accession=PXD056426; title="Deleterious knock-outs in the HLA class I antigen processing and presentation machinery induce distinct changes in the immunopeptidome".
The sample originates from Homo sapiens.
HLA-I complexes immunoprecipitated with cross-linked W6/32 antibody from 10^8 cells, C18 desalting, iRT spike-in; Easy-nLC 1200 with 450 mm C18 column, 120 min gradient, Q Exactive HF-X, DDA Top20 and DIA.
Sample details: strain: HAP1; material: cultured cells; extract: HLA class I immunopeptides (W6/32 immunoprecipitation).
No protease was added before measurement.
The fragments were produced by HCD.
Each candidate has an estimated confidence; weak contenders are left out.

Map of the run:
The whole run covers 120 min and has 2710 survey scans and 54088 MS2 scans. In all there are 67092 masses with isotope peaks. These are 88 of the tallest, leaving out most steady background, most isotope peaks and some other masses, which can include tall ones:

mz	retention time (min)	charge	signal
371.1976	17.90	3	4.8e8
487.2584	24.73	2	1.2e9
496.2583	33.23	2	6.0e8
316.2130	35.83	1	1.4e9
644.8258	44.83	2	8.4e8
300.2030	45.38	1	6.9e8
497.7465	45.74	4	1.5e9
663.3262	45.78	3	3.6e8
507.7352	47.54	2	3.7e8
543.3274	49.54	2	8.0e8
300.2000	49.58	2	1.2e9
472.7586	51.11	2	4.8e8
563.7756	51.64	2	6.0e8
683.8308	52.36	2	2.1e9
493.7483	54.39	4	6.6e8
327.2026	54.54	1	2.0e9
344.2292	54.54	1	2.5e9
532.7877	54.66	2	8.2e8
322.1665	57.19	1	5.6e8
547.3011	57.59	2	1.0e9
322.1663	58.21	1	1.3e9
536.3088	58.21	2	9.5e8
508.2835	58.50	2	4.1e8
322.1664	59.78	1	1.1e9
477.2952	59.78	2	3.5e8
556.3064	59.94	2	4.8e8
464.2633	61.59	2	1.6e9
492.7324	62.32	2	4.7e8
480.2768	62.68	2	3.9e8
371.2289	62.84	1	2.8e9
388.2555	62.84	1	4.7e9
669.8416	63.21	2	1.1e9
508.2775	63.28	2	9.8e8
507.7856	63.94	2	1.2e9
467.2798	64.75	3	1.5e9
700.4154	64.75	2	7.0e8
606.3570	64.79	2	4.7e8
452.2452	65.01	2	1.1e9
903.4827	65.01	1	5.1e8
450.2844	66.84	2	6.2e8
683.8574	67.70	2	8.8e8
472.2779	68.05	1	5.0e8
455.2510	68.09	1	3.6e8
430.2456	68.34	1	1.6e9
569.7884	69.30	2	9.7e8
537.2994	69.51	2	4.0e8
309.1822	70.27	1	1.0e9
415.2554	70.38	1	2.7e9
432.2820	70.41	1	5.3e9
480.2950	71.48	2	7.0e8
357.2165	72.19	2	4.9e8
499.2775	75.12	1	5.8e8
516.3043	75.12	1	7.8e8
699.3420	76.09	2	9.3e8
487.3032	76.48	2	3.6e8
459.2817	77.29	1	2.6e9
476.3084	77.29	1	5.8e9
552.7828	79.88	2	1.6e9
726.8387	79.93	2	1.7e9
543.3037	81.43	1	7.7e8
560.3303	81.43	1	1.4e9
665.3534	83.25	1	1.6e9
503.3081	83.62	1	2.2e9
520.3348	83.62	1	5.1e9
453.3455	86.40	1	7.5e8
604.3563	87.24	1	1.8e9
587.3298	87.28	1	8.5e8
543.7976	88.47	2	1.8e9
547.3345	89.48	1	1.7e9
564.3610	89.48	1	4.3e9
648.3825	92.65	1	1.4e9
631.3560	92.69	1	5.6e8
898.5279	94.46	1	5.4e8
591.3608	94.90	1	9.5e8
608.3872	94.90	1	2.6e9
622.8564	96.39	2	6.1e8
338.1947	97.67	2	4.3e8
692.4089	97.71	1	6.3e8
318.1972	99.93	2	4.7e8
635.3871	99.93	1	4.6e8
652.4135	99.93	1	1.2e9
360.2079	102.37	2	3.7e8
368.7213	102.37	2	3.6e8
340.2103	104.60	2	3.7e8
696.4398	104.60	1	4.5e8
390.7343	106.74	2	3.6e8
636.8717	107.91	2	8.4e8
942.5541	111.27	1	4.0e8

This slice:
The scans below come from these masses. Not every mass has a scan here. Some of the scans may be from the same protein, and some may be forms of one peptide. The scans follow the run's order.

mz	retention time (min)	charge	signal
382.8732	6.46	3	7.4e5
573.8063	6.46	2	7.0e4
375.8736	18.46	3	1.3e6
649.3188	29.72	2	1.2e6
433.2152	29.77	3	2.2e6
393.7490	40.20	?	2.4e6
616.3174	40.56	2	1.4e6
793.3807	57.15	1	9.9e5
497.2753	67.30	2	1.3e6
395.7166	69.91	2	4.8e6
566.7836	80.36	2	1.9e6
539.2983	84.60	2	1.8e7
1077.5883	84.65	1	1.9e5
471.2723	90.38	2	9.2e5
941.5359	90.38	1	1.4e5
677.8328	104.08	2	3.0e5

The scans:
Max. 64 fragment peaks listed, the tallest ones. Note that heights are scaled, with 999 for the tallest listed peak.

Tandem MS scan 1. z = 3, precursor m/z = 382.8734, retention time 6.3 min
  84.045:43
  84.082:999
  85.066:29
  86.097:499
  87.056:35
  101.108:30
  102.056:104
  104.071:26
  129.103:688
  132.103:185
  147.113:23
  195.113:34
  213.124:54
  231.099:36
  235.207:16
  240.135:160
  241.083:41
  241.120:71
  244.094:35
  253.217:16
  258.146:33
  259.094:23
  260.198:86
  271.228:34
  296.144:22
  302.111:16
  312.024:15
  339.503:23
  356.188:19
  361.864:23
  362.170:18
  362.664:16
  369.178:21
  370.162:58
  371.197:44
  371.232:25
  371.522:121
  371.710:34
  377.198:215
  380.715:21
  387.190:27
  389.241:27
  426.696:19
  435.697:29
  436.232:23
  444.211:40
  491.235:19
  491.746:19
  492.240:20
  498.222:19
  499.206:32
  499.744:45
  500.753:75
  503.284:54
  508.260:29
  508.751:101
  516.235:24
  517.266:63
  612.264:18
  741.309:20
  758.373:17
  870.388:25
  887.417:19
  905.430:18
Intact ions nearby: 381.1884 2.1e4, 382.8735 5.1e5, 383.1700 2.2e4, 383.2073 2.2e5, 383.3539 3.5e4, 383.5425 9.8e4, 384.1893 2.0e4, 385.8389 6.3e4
Best candidate: KEEEKNEKL - confident
From: Protein SGT1 homolog (SUGT1, Q9Y2Z0) (or a close relative)
Matched peaks:
  84.045:43 = Imm-E-H2O
  84.082:999 = Imm-K-NH3
  85.066:29 = unassigned
  86.097:499 = Imm-L/I
  87.056:35 = Imm-N
  101.108:30 = a1
  102.056:104 = Imm-E
  104.071:26 = unassigned
  129.103:688 = unassigned
  132.103:185 = y1
  147.113:23 = unassigned
  195.113:34 = unassigned
  213.124:54 = unassigned
  231.099:36 = internal EE-CO
  235.207:16 = unassigned
  240.135:160 = b2-H2O
  241.083:41 = internal EE-H2O
  241.120:71 = b2-NH3
  244.094:35 = internal NE
  253.217:16 = unassigned
  258.146:33 = b2
  259.094:23 = internal EE
  260.198:86 = y2
  271.228:34 = unassigned
  296.144:22 = unassigned
  302.111:16 = unassigned
  312.024:15 = unassigned
  339.503:23 = unassigned
  356.188:19 = unassigned
  361.864:23 = unassigned
  362.170:18 = unassigned
  362.664:16 = unassigned
  369.178:21 = b3-H2O
  370.162:58 = b3-NH3
  371.197:44 = unassigned
  371.232:25 = y3-H2O
  371.522:121 = unassigned
  371.710:34 = y6-H2O++
  377.198:215 = prec-NH3+++
  380.715:21 = y6++
  387.190:27 = b3
  389.241:27 = y3
  426.696:19 = unassigned
  435.697:29 = b7-NH3++
  436.232:23 = y7-H2O++
  444.211:40 = b7++
  491.235:19 = unassigned
  491.746:19 = unassigned
  492.240:20 = unassigned
  498.222:19 = b4-H2O
  499.206:32 = b4-NH3
  499.744:45 = b8-NH3++
  500.753:75 = y8-H2O++
  503.284:54 = y4
  508.260:29 = b8++
  508.751:101 = unassigned
  516.235:24 = b4
  517.266:63 = unassigned
  612.264:18 = unassigned
  741.309:20 = unassigned
  758.373:17 = b6
  870.388:25 = b7-NH3
  887.417:19 = b7
  905.430:18 = unassigned

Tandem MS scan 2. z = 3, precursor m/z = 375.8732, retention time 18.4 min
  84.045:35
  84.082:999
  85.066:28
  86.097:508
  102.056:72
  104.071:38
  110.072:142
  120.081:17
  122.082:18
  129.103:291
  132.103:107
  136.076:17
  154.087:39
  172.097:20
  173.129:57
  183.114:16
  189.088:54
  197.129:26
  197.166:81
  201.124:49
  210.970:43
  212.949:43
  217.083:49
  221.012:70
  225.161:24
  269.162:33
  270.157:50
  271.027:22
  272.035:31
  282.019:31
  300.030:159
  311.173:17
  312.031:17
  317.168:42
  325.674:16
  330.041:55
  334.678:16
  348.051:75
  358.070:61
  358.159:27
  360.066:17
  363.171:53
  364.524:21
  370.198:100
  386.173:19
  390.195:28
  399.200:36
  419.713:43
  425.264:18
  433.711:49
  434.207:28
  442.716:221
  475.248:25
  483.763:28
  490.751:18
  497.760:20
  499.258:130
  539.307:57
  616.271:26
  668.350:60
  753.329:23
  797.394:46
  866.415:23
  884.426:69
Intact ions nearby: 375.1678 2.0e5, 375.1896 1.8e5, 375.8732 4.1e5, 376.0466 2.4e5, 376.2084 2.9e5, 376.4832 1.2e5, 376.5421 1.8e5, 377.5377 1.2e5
Best candidate: KLSEENRHL - confident
From: Vesicle-associated membrane protein-associated protein A (VAPA, Q9P0L0)
Matched peaks:
  84.045:35 = Imm-E-H2O
  84.082:999 = Imm-K-NH3
  85.066:28 = unassigned
  86.097:508 = Imm-L/I
  102.056:72 = Imm-E
  104.071:38 = unassigned
  110.072:142 = Imm-H
  120.081:17 = unassigned
  122.082:18 = unassigned
  129.103:291 = unassigned
  132.103:107 = y1
  136.076:17 = unassigned
  154.087:39 = unassigned
  172.097:20 = unassigned
  173.129:57 = unassigned
  183.114:16 = unassigned
  189.088:54 = unassigned
  197.129:26 = unassigned
  197.166:81 = unassigned
  201.124:49 = unassigned
  210.970:43 = unassigned
  212.949:43 = unassigned
  217.083:49 = unassigned
  221.012:70 = unassigned
  225.161:24 = b2-NH3
  269.162:33 = y2
  270.157:50 = y4++
  271.027:22 = unassigned
  272.035:31 = unassigned
  282.019:31 = unassigned
  300.030:159 = unassigned
  311.173:17 = unassigned
  312.031:17 = unassigned
  317.168:42 = unassigned
  325.674:16 = y5-H2O++
  330.041:55 = unassigned
  334.678:16 = y5++
  348.051:75 = unassigned
  358.070:61 = unassigned
  358.159:27 = unassigned
  360.066:17 = unassigned
  363.171:53 = unassigned
  364.524:21 = unassigned
  370.198:100 = prec-NH3+++
  386.173:19 = unassigned
  390.195:28 = y6-H2O++
  399.200:36 = y6++
  419.713:43 = unassigned
  425.264:18 = y3
  433.711:49 = y7-H2O++
  434.207:28 = y7-NH3++
  442.716:221 = y7++
  475.248:25 = unassigned
  483.763:28 = unassigned
  490.751:18 = y8-NH3++
  497.760:20 = b8++
  499.258:130 = y8++
  539.307:57 = y4
  616.271:26 = unassigned
  668.350:60 = y5
  753.329:23 = unassigned
  797.394:46 = y6
  866.415:23 = y7-H2O
  884.426:69 = y7

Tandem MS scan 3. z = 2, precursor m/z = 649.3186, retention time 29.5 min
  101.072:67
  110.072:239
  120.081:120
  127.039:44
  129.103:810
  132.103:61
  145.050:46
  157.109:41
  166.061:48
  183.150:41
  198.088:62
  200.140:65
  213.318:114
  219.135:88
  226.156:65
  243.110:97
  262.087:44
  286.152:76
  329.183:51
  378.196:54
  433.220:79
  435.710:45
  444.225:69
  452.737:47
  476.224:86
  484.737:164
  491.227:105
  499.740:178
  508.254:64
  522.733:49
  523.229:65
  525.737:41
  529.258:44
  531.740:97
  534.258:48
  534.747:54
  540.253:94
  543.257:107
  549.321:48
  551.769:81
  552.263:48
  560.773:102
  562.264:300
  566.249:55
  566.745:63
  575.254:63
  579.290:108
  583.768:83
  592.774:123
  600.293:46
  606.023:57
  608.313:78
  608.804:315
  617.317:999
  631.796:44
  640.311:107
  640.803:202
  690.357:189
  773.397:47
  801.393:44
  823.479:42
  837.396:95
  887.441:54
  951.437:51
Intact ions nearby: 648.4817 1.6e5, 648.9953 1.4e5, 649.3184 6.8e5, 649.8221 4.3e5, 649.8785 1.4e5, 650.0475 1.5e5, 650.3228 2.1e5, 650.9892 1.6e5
Best candidate: REFEKM(+15.99)NQSL - confident
From: DNA mismatch repair protein Msh6 (MSH6, P52701)
Matched peaks:
  101.072:67 = Imm-Q
  110.072:239 = unassigned
  120.081:120 = Imm-F
  127.039:44 = unassigned
  129.103:810 = unassigned
  132.103:61 = y1
  145.050:46 = unassigned
  157.109:41 = unassigned
  166.061:48 = unassigned
  183.150:41 = unassigned
  198.088:62 = unassigned
  200.140:65 = unassigned
  213.318:114 = unassigned
  219.135:88 = y2
  226.156:65 = unassigned
  243.110:97 = unassigned
  262.087:44 = unassigned
  286.152:76 = b2
  329.183:51 = y3-H2O
  378.196:54 = unassigned
  433.220:79 = b3
  435.710:45 = unassigned
  444.225:69 = unassigned
  452.737:47 = unassigned
  476.224:86 = b7++
  484.737:164 = unassigned
  491.227:105 = unassigned
  499.740:178 = unassigned
  508.254:64 = unassigned
  522.733:49 = unassigned
  523.229:65 = unassigned
  525.737:41 = unassigned
  529.258:44 = unassigned
  531.740:97 = b8-NH3++
  534.258:48 = internal EFEK
  534.747:54 = unassigned
  540.253:94 = b8++
  543.257:107 = unassigned
  549.321:48 = unassigned
  551.769:81 = unassigned
  552.263:48 = unassigned
  560.773:102 = unassigned
  562.264:300 = b4
  566.249:55 = unassigned
  566.745:63 = unassigned
  575.254:63 = b9-NH3++
  579.290:108 = unassigned
  583.768:83 = b9++
  592.774:123 = unassigned
  600.293:46 = unassigned
  606.023:57 = unassigned
  608.313:78 = unassigned
  608.804:315 = unassigned
  617.317:999 = prec-CH4SO++
  631.796:44 = unassigned
  640.311:107 = prec-H2O++
  640.803:202 = prec-NH3++
  690.357:189 = b5
  773.397:47 = b6-CH4SO
  801.393:44 = unassigned
  823.479:42 = unassigned
  837.396:95 = b6
  887.441:54 = b7-CH4SO
  951.437:51 = b7

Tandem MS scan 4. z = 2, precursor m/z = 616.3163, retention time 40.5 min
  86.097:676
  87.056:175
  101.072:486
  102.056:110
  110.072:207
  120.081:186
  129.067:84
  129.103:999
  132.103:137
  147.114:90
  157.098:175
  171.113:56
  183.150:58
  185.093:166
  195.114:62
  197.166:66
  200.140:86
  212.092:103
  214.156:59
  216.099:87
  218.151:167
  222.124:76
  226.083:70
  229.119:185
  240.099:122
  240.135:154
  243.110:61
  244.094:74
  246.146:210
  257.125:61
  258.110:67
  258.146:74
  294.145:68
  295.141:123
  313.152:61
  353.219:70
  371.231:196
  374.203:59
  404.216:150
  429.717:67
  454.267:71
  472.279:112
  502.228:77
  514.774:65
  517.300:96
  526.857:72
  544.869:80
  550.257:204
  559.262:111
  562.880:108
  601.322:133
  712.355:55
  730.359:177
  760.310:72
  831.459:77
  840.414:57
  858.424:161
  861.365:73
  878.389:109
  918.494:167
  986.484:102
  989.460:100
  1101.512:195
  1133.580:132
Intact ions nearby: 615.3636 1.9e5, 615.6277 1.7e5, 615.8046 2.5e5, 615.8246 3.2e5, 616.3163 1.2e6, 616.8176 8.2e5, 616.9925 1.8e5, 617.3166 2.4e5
Best candidate: KELTEEQQNL - confident
From: Ski-like protein (SKIL, P12757)
Matched peaks:
  86.097:676 = Imm-L/I
  87.056:175 = Imm-N
  101.072:486 = Imm-Q
  102.056:110 = Imm-E
  110.072:207 = unassigned
  120.081:186 = unassigned
  129.067:84 = unassigned
  129.103:999 = unassigned
  132.103:137 = y1
  147.114:90 = unassigned
  157.098:175 = unassigned
  171.113:56 = unassigned
  183.150:58 = unassigned
  185.093:166 = unassigned
  195.114:62 = unassigned
  197.166:66 = unassigned
  200.140:86 = unassigned
  212.092:103 = unassigned
  214.156:59 = unassigned
  216.099:87 = unassigned
  218.151:167 = unassigned
  222.124:76 = unassigned
  226.083:70 = unassigned
  229.119:185 = y2-NH3
  240.099:122 = unassigned
  240.135:154 = b2-H2O
  243.110:61 = unassigned
  244.094:74 = unassigned
  246.146:210 = y2
  257.125:61 = unassigned
  258.110:67 = unassigned
  258.146:74 = b2
  294.145:68 = unassigned
  295.141:123 = unassigned
  313.152:61 = unassigned
  353.219:70 = b3-H2O
  371.231:196 = b3
  374.203:59 = y3
  404.216:150 = unassigned
  429.717:67 = b7++
  454.267:71 = b4-H2O
  472.279:112 = b4
  502.228:77 = unassigned
  514.774:65 = unassigned
  517.300:96 = unassigned
  526.857:72 = unassigned
  544.869:80 = unassigned
  550.257:204 = unassigned
  559.262:111 = unassigned
  562.880:108 = unassigned
  601.322:133 = b5
  712.355:55 = b6-H2O
  730.359:177 = b6
  760.310:72 = unassigned
  831.459:77 = unassigned
  840.414:57 = b7-H2O
  858.424:161 = b7
  861.365:73 = unassigned
  878.389:109 = unassigned
  918.494:167 = unassigned
  986.484:102 = b8
  989.460:100 = unassigned
  1101.512:195 = unassigned
  1133.580:132 = unassigned

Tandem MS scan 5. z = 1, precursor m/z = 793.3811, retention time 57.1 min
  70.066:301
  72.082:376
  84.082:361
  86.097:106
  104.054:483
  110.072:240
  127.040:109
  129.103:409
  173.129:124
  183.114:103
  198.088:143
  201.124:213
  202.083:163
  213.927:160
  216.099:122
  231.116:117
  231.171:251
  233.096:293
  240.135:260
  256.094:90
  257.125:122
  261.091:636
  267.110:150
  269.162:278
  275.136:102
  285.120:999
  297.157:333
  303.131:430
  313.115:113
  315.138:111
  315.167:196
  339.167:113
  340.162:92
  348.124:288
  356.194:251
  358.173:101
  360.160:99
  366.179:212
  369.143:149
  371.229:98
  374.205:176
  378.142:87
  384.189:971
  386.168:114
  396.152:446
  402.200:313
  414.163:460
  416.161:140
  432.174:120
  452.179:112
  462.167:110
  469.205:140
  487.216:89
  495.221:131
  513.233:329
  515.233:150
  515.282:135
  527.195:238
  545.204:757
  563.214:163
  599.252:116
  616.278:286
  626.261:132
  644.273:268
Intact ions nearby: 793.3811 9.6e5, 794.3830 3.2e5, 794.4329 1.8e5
Best candidate: MESGGTVL - fairly confident
From: Protein SGT1 homolog (SUGT1, Q9Y2Z0)
Matched peaks:
  70.066:301 = unassigned
  72.082:376 = Imm-V
  84.082:361 = unassigned
  86.097:106 = Imm-L/I
  104.054:483 = Imm-M
  110.072:240 = unassigned
  127.040:109 = unassigned
  129.103:409 = unassigned
  173.129:124 = unassigned
  183.114:103 = unassigned
  198.088:143 = internal GGT-H2O
  201.124:213 = unassigned
  202.083:163 = internal SGG
  213.927:160 = unassigned
  216.099:122 = internal GGT
  231.116:117 = unassigned
  231.171:251 = y2
  233.096:293 = a2
  240.135:260 = unassigned
  256.094:90 = unassigned
  257.125:122 = unassigned
  261.091:636 = b2
  267.110:150 = unassigned
  269.162:278 = unassigned
  275.136:102 = unassigned
  285.120:999 = unassigned
  297.157:333 = unassigned
  303.131:430 = internal SGGT
  313.115:113 = unassigned
  315.138:111 = unassigned
  315.167:196 = internal GGTV
  339.167:113 = unassigned
  340.162:92 = unassigned
  348.124:288 = b3
  356.194:251 = unassigned
  358.173:101 = unassigned
  360.160:99 = unassigned
  366.179:212 = unassigned
  369.143:149 = unassigned
  371.229:98 = y4-H2O
  374.205:176 = unassigned
  378.142:87 = unassigned
  384.189:971 = unassigned
  386.168:114 = unassigned
  396.152:446 = unassigned
  402.200:313 = unassigned
  414.163:460 = unassigned
  416.161:140 = unassigned
  432.174:120 = unassigned
  452.179:112 = unassigned
  462.167:110 = b5
  469.205:140 = unassigned
  487.216:89 = unassigned
  495.221:131 = unassigned
  513.233:329 = unassigned
  515.233:150 = unassigned
  515.282:135 = y6-H2O
  527.195:238 = unassigned
  545.204:757 = b6-H2O
  563.214:163 = b6
  599.252:116 = unassigned
  616.278:286 = unassigned
  626.261:132 = unassigned
  644.273:268 = b7-H2O

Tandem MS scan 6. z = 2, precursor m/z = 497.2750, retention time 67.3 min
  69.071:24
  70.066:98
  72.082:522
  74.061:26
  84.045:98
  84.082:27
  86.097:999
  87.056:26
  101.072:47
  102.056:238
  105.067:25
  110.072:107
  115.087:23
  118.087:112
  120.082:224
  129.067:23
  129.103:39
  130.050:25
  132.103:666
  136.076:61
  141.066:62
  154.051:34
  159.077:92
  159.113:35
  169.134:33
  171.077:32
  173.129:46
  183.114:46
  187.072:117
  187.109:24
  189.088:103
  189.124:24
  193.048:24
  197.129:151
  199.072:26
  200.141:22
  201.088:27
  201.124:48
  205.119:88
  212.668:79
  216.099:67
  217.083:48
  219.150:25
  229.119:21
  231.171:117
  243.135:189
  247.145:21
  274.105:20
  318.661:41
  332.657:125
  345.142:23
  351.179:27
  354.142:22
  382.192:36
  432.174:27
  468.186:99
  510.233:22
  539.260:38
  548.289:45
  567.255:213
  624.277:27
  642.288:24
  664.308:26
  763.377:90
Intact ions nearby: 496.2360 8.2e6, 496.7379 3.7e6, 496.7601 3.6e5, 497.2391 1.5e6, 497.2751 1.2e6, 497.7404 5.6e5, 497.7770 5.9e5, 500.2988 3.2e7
Best candidate: SEHNVPVVI - confident
From: Gamma-2-syntrophin (SNTG2, Q9NY99)
Matched peaks:
  69.071:24 = unassigned
  70.066:98 = Imm-P
  72.082:522 = Imm-V
  74.061:26 = unassigned
  84.045:98 = Imm-E-H2O
  84.082:27 = unassigned
  86.097:999 = Imm-L/I
  87.056:26 = Imm-N
  101.072:47 = unassigned
  102.056:238 = Imm-E
  105.067:25 = unassigned
  110.072:107 = Imm-H
  115.087:23 = unassigned
  118.087:112 = unassigned
  120.082:224 = unassigned
  129.067:23 = unassigned
  129.103:39 = unassigned
  130.050:25 = unassigned
  132.103:666 = y1
  136.076:61 = unassigned
  141.066:62 = unassigned
  154.051:34 = unassigned
  159.077:92 = unassigned
  159.113:35 = unassigned
  169.134:33 = internal VP-CO
  171.077:32 = unassigned
  173.129:46 = unassigned
  183.114:46 = unassigned
  187.072:117 = unassigned
  187.109:24 = unassigned
  189.088:103 = a2
  189.124:24 = unassigned
  193.048:24 = unassigned
  197.129:151 = internal VP
  199.072:26 = b2-H2O
  200.141:22 = unassigned
  201.088:27 = unassigned
  201.124:48 = unassigned
  205.119:88 = unassigned
  212.668:79 = unassigned
  216.099:67 = unassigned
  217.083:48 = b2
  219.150:25 = unassigned
  229.119:21 = unassigned
  231.171:117 = y2
  243.135:189 = unassigned
  247.145:21 = unassigned
  274.105:20 = unassigned
  318.661:41 = unassigned
  332.657:125 = b6++
  345.142:23 = unassigned
  351.179:27 = internal HNV
  354.142:22 = b3
  382.192:36 = b7++
  432.174:27 = unassigned
  468.186:99 = b4
  510.233:22 = unassigned
  539.260:38 = a5
  548.289:45 = unassigned
  567.255:213 = b5
  624.277:27 = unassigned
  642.288:24 = unassigned
  664.308:26 = b6
  763.377:90 = b7

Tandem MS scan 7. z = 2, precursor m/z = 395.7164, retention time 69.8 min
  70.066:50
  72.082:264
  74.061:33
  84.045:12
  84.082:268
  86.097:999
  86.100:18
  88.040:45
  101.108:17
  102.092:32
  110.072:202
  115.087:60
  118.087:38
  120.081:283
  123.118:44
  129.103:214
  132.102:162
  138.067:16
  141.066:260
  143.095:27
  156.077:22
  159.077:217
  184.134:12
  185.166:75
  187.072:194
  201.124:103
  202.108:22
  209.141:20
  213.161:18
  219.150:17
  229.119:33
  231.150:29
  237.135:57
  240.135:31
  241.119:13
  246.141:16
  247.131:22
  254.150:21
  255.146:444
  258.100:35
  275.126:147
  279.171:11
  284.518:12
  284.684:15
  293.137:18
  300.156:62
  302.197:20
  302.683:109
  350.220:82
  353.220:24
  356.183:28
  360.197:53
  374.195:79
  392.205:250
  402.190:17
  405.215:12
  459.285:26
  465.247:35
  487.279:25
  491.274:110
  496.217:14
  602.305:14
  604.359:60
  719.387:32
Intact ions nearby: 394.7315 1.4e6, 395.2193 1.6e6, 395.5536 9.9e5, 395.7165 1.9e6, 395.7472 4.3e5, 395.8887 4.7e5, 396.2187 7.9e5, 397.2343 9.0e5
Best candidate: none found

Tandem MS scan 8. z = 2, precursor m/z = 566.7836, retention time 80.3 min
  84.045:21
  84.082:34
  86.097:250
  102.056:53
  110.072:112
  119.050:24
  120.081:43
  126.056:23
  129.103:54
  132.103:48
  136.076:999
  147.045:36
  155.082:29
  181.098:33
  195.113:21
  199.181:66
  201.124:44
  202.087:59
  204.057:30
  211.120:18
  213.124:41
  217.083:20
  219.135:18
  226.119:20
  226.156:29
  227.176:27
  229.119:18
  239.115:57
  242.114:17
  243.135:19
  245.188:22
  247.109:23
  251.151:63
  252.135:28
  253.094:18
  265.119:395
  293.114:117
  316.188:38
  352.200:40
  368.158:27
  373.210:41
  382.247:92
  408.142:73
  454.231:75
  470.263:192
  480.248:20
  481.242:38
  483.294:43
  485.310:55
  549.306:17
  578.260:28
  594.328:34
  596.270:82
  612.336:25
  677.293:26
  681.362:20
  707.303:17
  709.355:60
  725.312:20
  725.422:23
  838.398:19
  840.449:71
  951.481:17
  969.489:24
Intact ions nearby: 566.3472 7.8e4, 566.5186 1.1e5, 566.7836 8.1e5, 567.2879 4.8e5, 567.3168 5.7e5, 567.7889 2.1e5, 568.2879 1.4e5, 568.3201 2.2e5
Best candidate: YEDLETHLL - confident
From: Protein DBF4 homolog A (DBF4, Q9UBU7)
Matched peaks:
  84.045:21 = Imm-E-H2O
  84.082:34 = unassigned
  86.097:250 = Imm-L/I
  102.056:53 = Imm-E
  110.072:112 = Imm-H
  119.050:24 = unassigned
  120.081:43 = unassigned
  126.056:23 = unassigned
  129.103:54 = unassigned
  132.103:48 = y1
  136.076:999 = Imm-Y
  147.045:36 = unassigned
  155.082:29 = unassigned
  181.098:33 = unassigned
  195.113:21 = unassigned
  199.181:66 = unassigned
  201.124:44 = internal DL-CO
  202.087:59 = unassigned
  204.057:30 = unassigned
  211.120:18 = internal TH-CO
  213.124:41 = unassigned
  217.083:20 = unassigned
  219.135:18 = unassigned
  226.119:20 = unassigned
  226.156:29 = unassigned
  227.176:27 = y2-H2O
  229.119:18 = internal DL
  239.115:57 = internal TH
  242.114:17 = unassigned
  243.135:19 = internal LE
  245.188:22 = y2
  247.109:23 = unassigned
  251.151:63 = internal HL
  252.135:28 = unassigned
  253.094:18 = unassigned
  265.119:395 = a2
  293.114:117 = b2
  316.188:38 = unassigned
  352.200:40 = internal THL
  368.158:27 = internal ETH
  373.210:41 = unassigned
  382.247:92 = y3
  408.142:73 = b3
  454.231:75 = unassigned
  470.263:192 = unassigned
  480.248:20 = unassigned
  481.242:38 = internal LETH
  483.294:43 = y4
  485.310:55 = unassigned
  549.306:17 = unassigned
  578.260:28 = unassigned
  594.328:34 = y5-H2O
  596.270:82 = unassigned
  612.336:25 = y5
  677.293:26 = unassigned
  681.362:20 = unassigned
  707.303:17 = unassigned
  709.355:60 = unassigned
  725.312:20 = unassigned
  725.422:23 = y6
  838.398:19 = unassigned
  840.449:71 = y7
  951.481:17 = y8-H2O
  969.489:24 = y8

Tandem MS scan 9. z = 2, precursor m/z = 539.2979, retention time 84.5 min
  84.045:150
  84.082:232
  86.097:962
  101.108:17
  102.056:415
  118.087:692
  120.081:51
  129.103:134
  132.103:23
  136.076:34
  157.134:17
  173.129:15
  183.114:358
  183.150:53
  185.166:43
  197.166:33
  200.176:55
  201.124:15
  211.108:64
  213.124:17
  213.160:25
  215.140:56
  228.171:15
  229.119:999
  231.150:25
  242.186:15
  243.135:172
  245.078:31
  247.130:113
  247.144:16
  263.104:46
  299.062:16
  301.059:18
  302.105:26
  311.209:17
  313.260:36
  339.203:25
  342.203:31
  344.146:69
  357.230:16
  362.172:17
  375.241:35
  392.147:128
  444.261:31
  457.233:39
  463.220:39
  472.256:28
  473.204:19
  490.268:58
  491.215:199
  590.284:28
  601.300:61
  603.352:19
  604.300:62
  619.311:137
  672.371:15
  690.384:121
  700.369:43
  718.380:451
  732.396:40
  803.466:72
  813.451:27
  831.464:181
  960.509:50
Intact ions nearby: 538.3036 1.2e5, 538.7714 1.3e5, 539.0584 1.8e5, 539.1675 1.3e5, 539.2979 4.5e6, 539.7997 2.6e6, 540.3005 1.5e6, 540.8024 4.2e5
Best candidate: KVFDEVIEV - confident
From: Glycogenin-2 (GYG2, O15488)
Matched peaks:
  84.045:150 = Imm-E-H2O
  84.082:232 = Imm-K-NH3
  86.097:962 = Imm-L/I
  101.108:17 = a1
  102.056:415 = Imm-E
  118.087:692 = y1
  120.081:51 = Imm-F
  129.103:134 = unassigned
  132.103:23 = unassigned
  136.076:34 = unassigned
  157.134:17 = unassigned
  173.129:15 = unassigned
  183.114:358 = unassigned
  183.150:53 = unassigned
  185.166:43 = internal VI-CO
  197.166:33 = unassigned
  200.176:55 = a2
  201.124:15 = unassigned
  211.108:64 = unassigned
  213.124:17 = unassigned
  213.160:25 = internal VI
  215.140:56 = internal IE-CO
  228.171:15 = b2
  229.119:999 = y2-H2O
  231.150:25 = unassigned
  242.186:15 = unassigned
  243.135:172 = internal IE
  245.078:31 = internal DE
  247.130:113 = y2
  247.144:16 = internal VF
  263.104:46 = internal FD
  299.062:16 = unassigned
  301.059:18 = unassigned
  302.105:26 = unassigned
  311.209:17 = unassigned
  313.260:36 = unassigned
  339.203:25 = unassigned
  342.203:31 = y3-H2O
  344.146:69 = internal DEV
  357.230:16 = b3-H2O
  362.172:17 = internal VFD
  375.241:35 = b3
  392.147:128 = internal FDE
  444.261:31 = unassigned
  457.233:39 = internal DEVI
  463.220:39 = unassigned
  472.256:28 = b4-H2O
  473.204:19 = unassigned
  490.268:58 = b4
  491.215:199 = internal VFDE
  590.284:28 = unassigned
  601.300:61 = b5-H2O
  603.352:19 = unassigned
  604.300:62 = unassigned
  619.311:137 = b5
  672.371:15 = unassigned
  690.384:121 = a6
  700.369:43 = b6-H2O
  718.380:451 = b6
  732.396:40 = unassigned
  803.466:72 = a7
  813.451:27 = b7-H2O
  831.464:181 = b7
  960.509:50 = b8

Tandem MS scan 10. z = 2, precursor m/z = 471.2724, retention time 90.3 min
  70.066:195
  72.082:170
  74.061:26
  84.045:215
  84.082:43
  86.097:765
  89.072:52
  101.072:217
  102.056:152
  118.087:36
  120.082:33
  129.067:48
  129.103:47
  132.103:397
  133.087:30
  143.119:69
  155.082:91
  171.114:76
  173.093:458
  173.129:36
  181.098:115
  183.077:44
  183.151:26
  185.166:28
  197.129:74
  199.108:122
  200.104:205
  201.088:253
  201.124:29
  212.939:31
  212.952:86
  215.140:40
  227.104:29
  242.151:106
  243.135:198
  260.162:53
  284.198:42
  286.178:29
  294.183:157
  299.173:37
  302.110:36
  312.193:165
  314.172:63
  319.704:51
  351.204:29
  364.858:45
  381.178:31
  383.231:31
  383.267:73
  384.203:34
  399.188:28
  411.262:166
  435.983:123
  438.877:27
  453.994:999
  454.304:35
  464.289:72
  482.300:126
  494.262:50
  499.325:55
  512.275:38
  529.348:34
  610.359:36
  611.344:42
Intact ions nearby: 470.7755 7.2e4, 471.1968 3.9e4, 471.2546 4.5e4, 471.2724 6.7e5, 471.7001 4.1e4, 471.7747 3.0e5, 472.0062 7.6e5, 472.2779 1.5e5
Best candidate: AEPTIVAQL - confident
From: Thiamine-triphosphatase (THTPA, Q9BU02)
Matched peaks:
  70.066:195 = Imm-P
  72.082:170 = Imm-V
  74.061:26 = Imm-T
  84.045:215 = Imm-E-H2O
  84.082:43 = unassigned
  86.097:765 = Imm-L/I
  89.072:52 = unassigned
  101.072:217 = Imm-Q
  102.056:152 = Imm-E
  118.087:36 = unassigned
  120.082:33 = unassigned
  129.067:48 = unassigned
  129.103:47 = unassigned
  132.103:397 = y1
  133.087:30 = unassigned
  143.119:69 = unassigned
  155.082:91 = unassigned
  171.114:76 = unassigned
  173.093:458 = a2
  173.129:36 = unassigned
  181.098:115 = unassigned
  183.077:44 = b2-H2O
  183.151:26 = unassigned
  185.166:28 = unassigned
  197.129:74 = unassigned
  199.108:122 = unassigned
  200.104:205 = unassigned
  201.088:253 = b2
  201.124:29 = unassigned
  212.939:31 = unassigned
  212.952:86 = unassigned
  215.140:40 = unassigned
  227.104:29 = unassigned
  242.151:106 = y2-H2O
  243.135:198 = y2-NH3
  260.162:53 = y2
  284.198:42 = internal IVA
  286.178:29 = unassigned
  294.183:157 = internal PTI-H2O
  299.173:37 = internal VAQ
  302.110:36 = unassigned
  312.193:165 = internal PTI
  314.172:63 = y3-NH3
  319.704:51 = unassigned
  351.204:29 = unassigned
  364.858:45 = unassigned
  381.178:31 = b4-H2O
  383.231:31 = unassigned
  383.267:73 = unassigned
  384.203:34 = unassigned
  399.188:28 = b4
  411.262:166 = internal PTIV
  435.983:123 = unassigned
  438.877:27 = unassigned
  453.994:999 = unassigned
  454.304:35 = unassigned
  464.289:72 = unassigned
  482.300:126 = internal PTIVA
  494.262:50 = b5-H2O
  499.325:55 = unassigned
  512.275:38 = b5
  529.348:34 = unassigned
  610.359:36 = internal PTIVAQ
  611.344:42 = b6

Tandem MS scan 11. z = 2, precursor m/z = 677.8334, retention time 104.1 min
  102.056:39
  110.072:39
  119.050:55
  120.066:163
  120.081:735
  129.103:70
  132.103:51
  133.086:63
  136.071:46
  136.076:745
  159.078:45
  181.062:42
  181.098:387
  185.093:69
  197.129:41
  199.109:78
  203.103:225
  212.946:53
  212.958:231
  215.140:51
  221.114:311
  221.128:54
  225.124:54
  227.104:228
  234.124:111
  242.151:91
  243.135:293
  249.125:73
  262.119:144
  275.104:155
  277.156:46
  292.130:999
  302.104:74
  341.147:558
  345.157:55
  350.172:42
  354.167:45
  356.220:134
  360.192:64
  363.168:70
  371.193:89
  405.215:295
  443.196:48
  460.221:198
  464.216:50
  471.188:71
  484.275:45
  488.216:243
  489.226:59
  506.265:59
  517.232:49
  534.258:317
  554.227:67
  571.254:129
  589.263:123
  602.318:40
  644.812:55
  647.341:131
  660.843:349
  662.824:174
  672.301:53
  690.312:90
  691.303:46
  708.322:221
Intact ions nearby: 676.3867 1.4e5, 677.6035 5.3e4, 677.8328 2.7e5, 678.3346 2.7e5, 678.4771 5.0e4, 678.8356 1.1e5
Best candidate: YQLEIPENFTT - confident
From: DNA mismatch repair protein Msh6 (MSH6, P52701)
Matched peaks:
  102.056:39 = y1-H2O
  110.072:39 = unassigned
  119.050:55 = unassigned
  120.066:163 = y1
  120.081:735 = Imm-F
  129.103:70 = unassigned
  132.103:51 = unassigned
  133.086:63 = unassigned
  136.071:46 = unassigned
  136.076:745 = Imm-Y
  159.078:45 = unassigned
  181.062:42 = unassigned
  181.098:387 = unassigned
  185.093:69 = unassigned
  197.129:41 = unassigned
  199.109:78 = internal PE-CO
  203.103:225 = y2-H2O
  212.946:53 = unassigned
  212.958:231 = unassigned
  215.140:51 = internal LE-CO
  221.114:311 = y2
  221.128:54 = internal FT-CO
  225.124:54 = internal LE-H2O
  227.104:228 = internal PE
  234.124:111 = internal NF-CO
  242.151:91 = internal QL
  243.135:293 = internal LE
  249.125:73 = internal FT
  262.119:144 = internal NF
  275.104:155 = b2-NH3
  277.156:46 = unassigned
  292.130:999 = b2
  302.104:74 = unassigned
  341.147:558 = internal PEN
  345.157:55 = internal NFT-H2O
  350.172:42 = y3-H2O
  354.167:45 = unassigned
  356.220:134 = internal LEI
  360.192:64 = unassigned
  363.168:70 = internal NFT
  371.193:89 = internal QLE
  405.215:295 = b3
  443.196:48 = unassigned
  460.221:198 = unassigned
  464.216:50 = y4-H2O
  471.188:71 = unassigned
  484.275:45 = internal QLEI
  488.216:243 = internal PENF
  489.226:59 = unassigned
  506.265:59 = a4
  517.232:49 = b4-NH3
  534.258:317 = b4
  554.227:67 = unassigned
  571.254:129 = unassigned
  589.263:123 = internal PENFT
  602.318:40 = unassigned
  644.812:55 = unassigned
  647.341:131 = b5
  660.843:349 = unassigned
  662.824:174 = unassigned
  672.301:53 = unassigned
  690.312:90 = y6-H2O
  691.303:46 = unassigned
  708.322:221 = y6

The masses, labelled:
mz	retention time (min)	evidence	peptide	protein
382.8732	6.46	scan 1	KEEEKNEKL	SUGT1 (or a close relative)
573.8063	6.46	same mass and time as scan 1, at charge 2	KEEEKNEKL	SUGT1 (or a close relative)
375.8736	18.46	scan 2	KLSEENRHL	VAPA
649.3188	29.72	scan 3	REFEKM(+15.99)NQSL	MSH6
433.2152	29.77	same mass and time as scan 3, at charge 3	REFEKM(+15.99)NQSL	MSH6
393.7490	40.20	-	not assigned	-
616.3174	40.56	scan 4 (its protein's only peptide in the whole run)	KELTEEQQNL	SKIL (rests on one peptide)
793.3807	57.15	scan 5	MESGGTVL	SUGT1
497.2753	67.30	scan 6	SEHNVPVVI	SNTG2
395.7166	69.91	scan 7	not assigned	-
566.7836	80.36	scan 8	YEDLETHLL	DBF4
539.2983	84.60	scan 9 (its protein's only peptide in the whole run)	KVFDEVIEV	GYG2 (rests on one peptide)
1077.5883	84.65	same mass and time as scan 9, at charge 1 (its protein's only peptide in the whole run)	KVFDEVIEV	GYG2 (rests on one peptide)
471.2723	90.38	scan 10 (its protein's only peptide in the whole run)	AEPTIVAQL	THTPA (rests on one peptide)
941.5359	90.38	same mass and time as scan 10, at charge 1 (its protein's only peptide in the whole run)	AEPTIVAQL	THTPA (rests on one peptide)
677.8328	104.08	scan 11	YQLEIPENFTT	MSH6

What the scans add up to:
- Scans 1 and 5: 2 peptides of Protein SGT1 homolog (SUGT1, Q9Y2Z0). These scans cover residues 295-303 and 333-340 of its 365 residues. 1 of the peptides could also come from a close relative.
- Scans 3 and 11: 2 peptides of DNA mismatch repair protein Msh6 (MSH6, P52701). These scans cover residues 977-987 and 1321-1330 of its 1360 residues.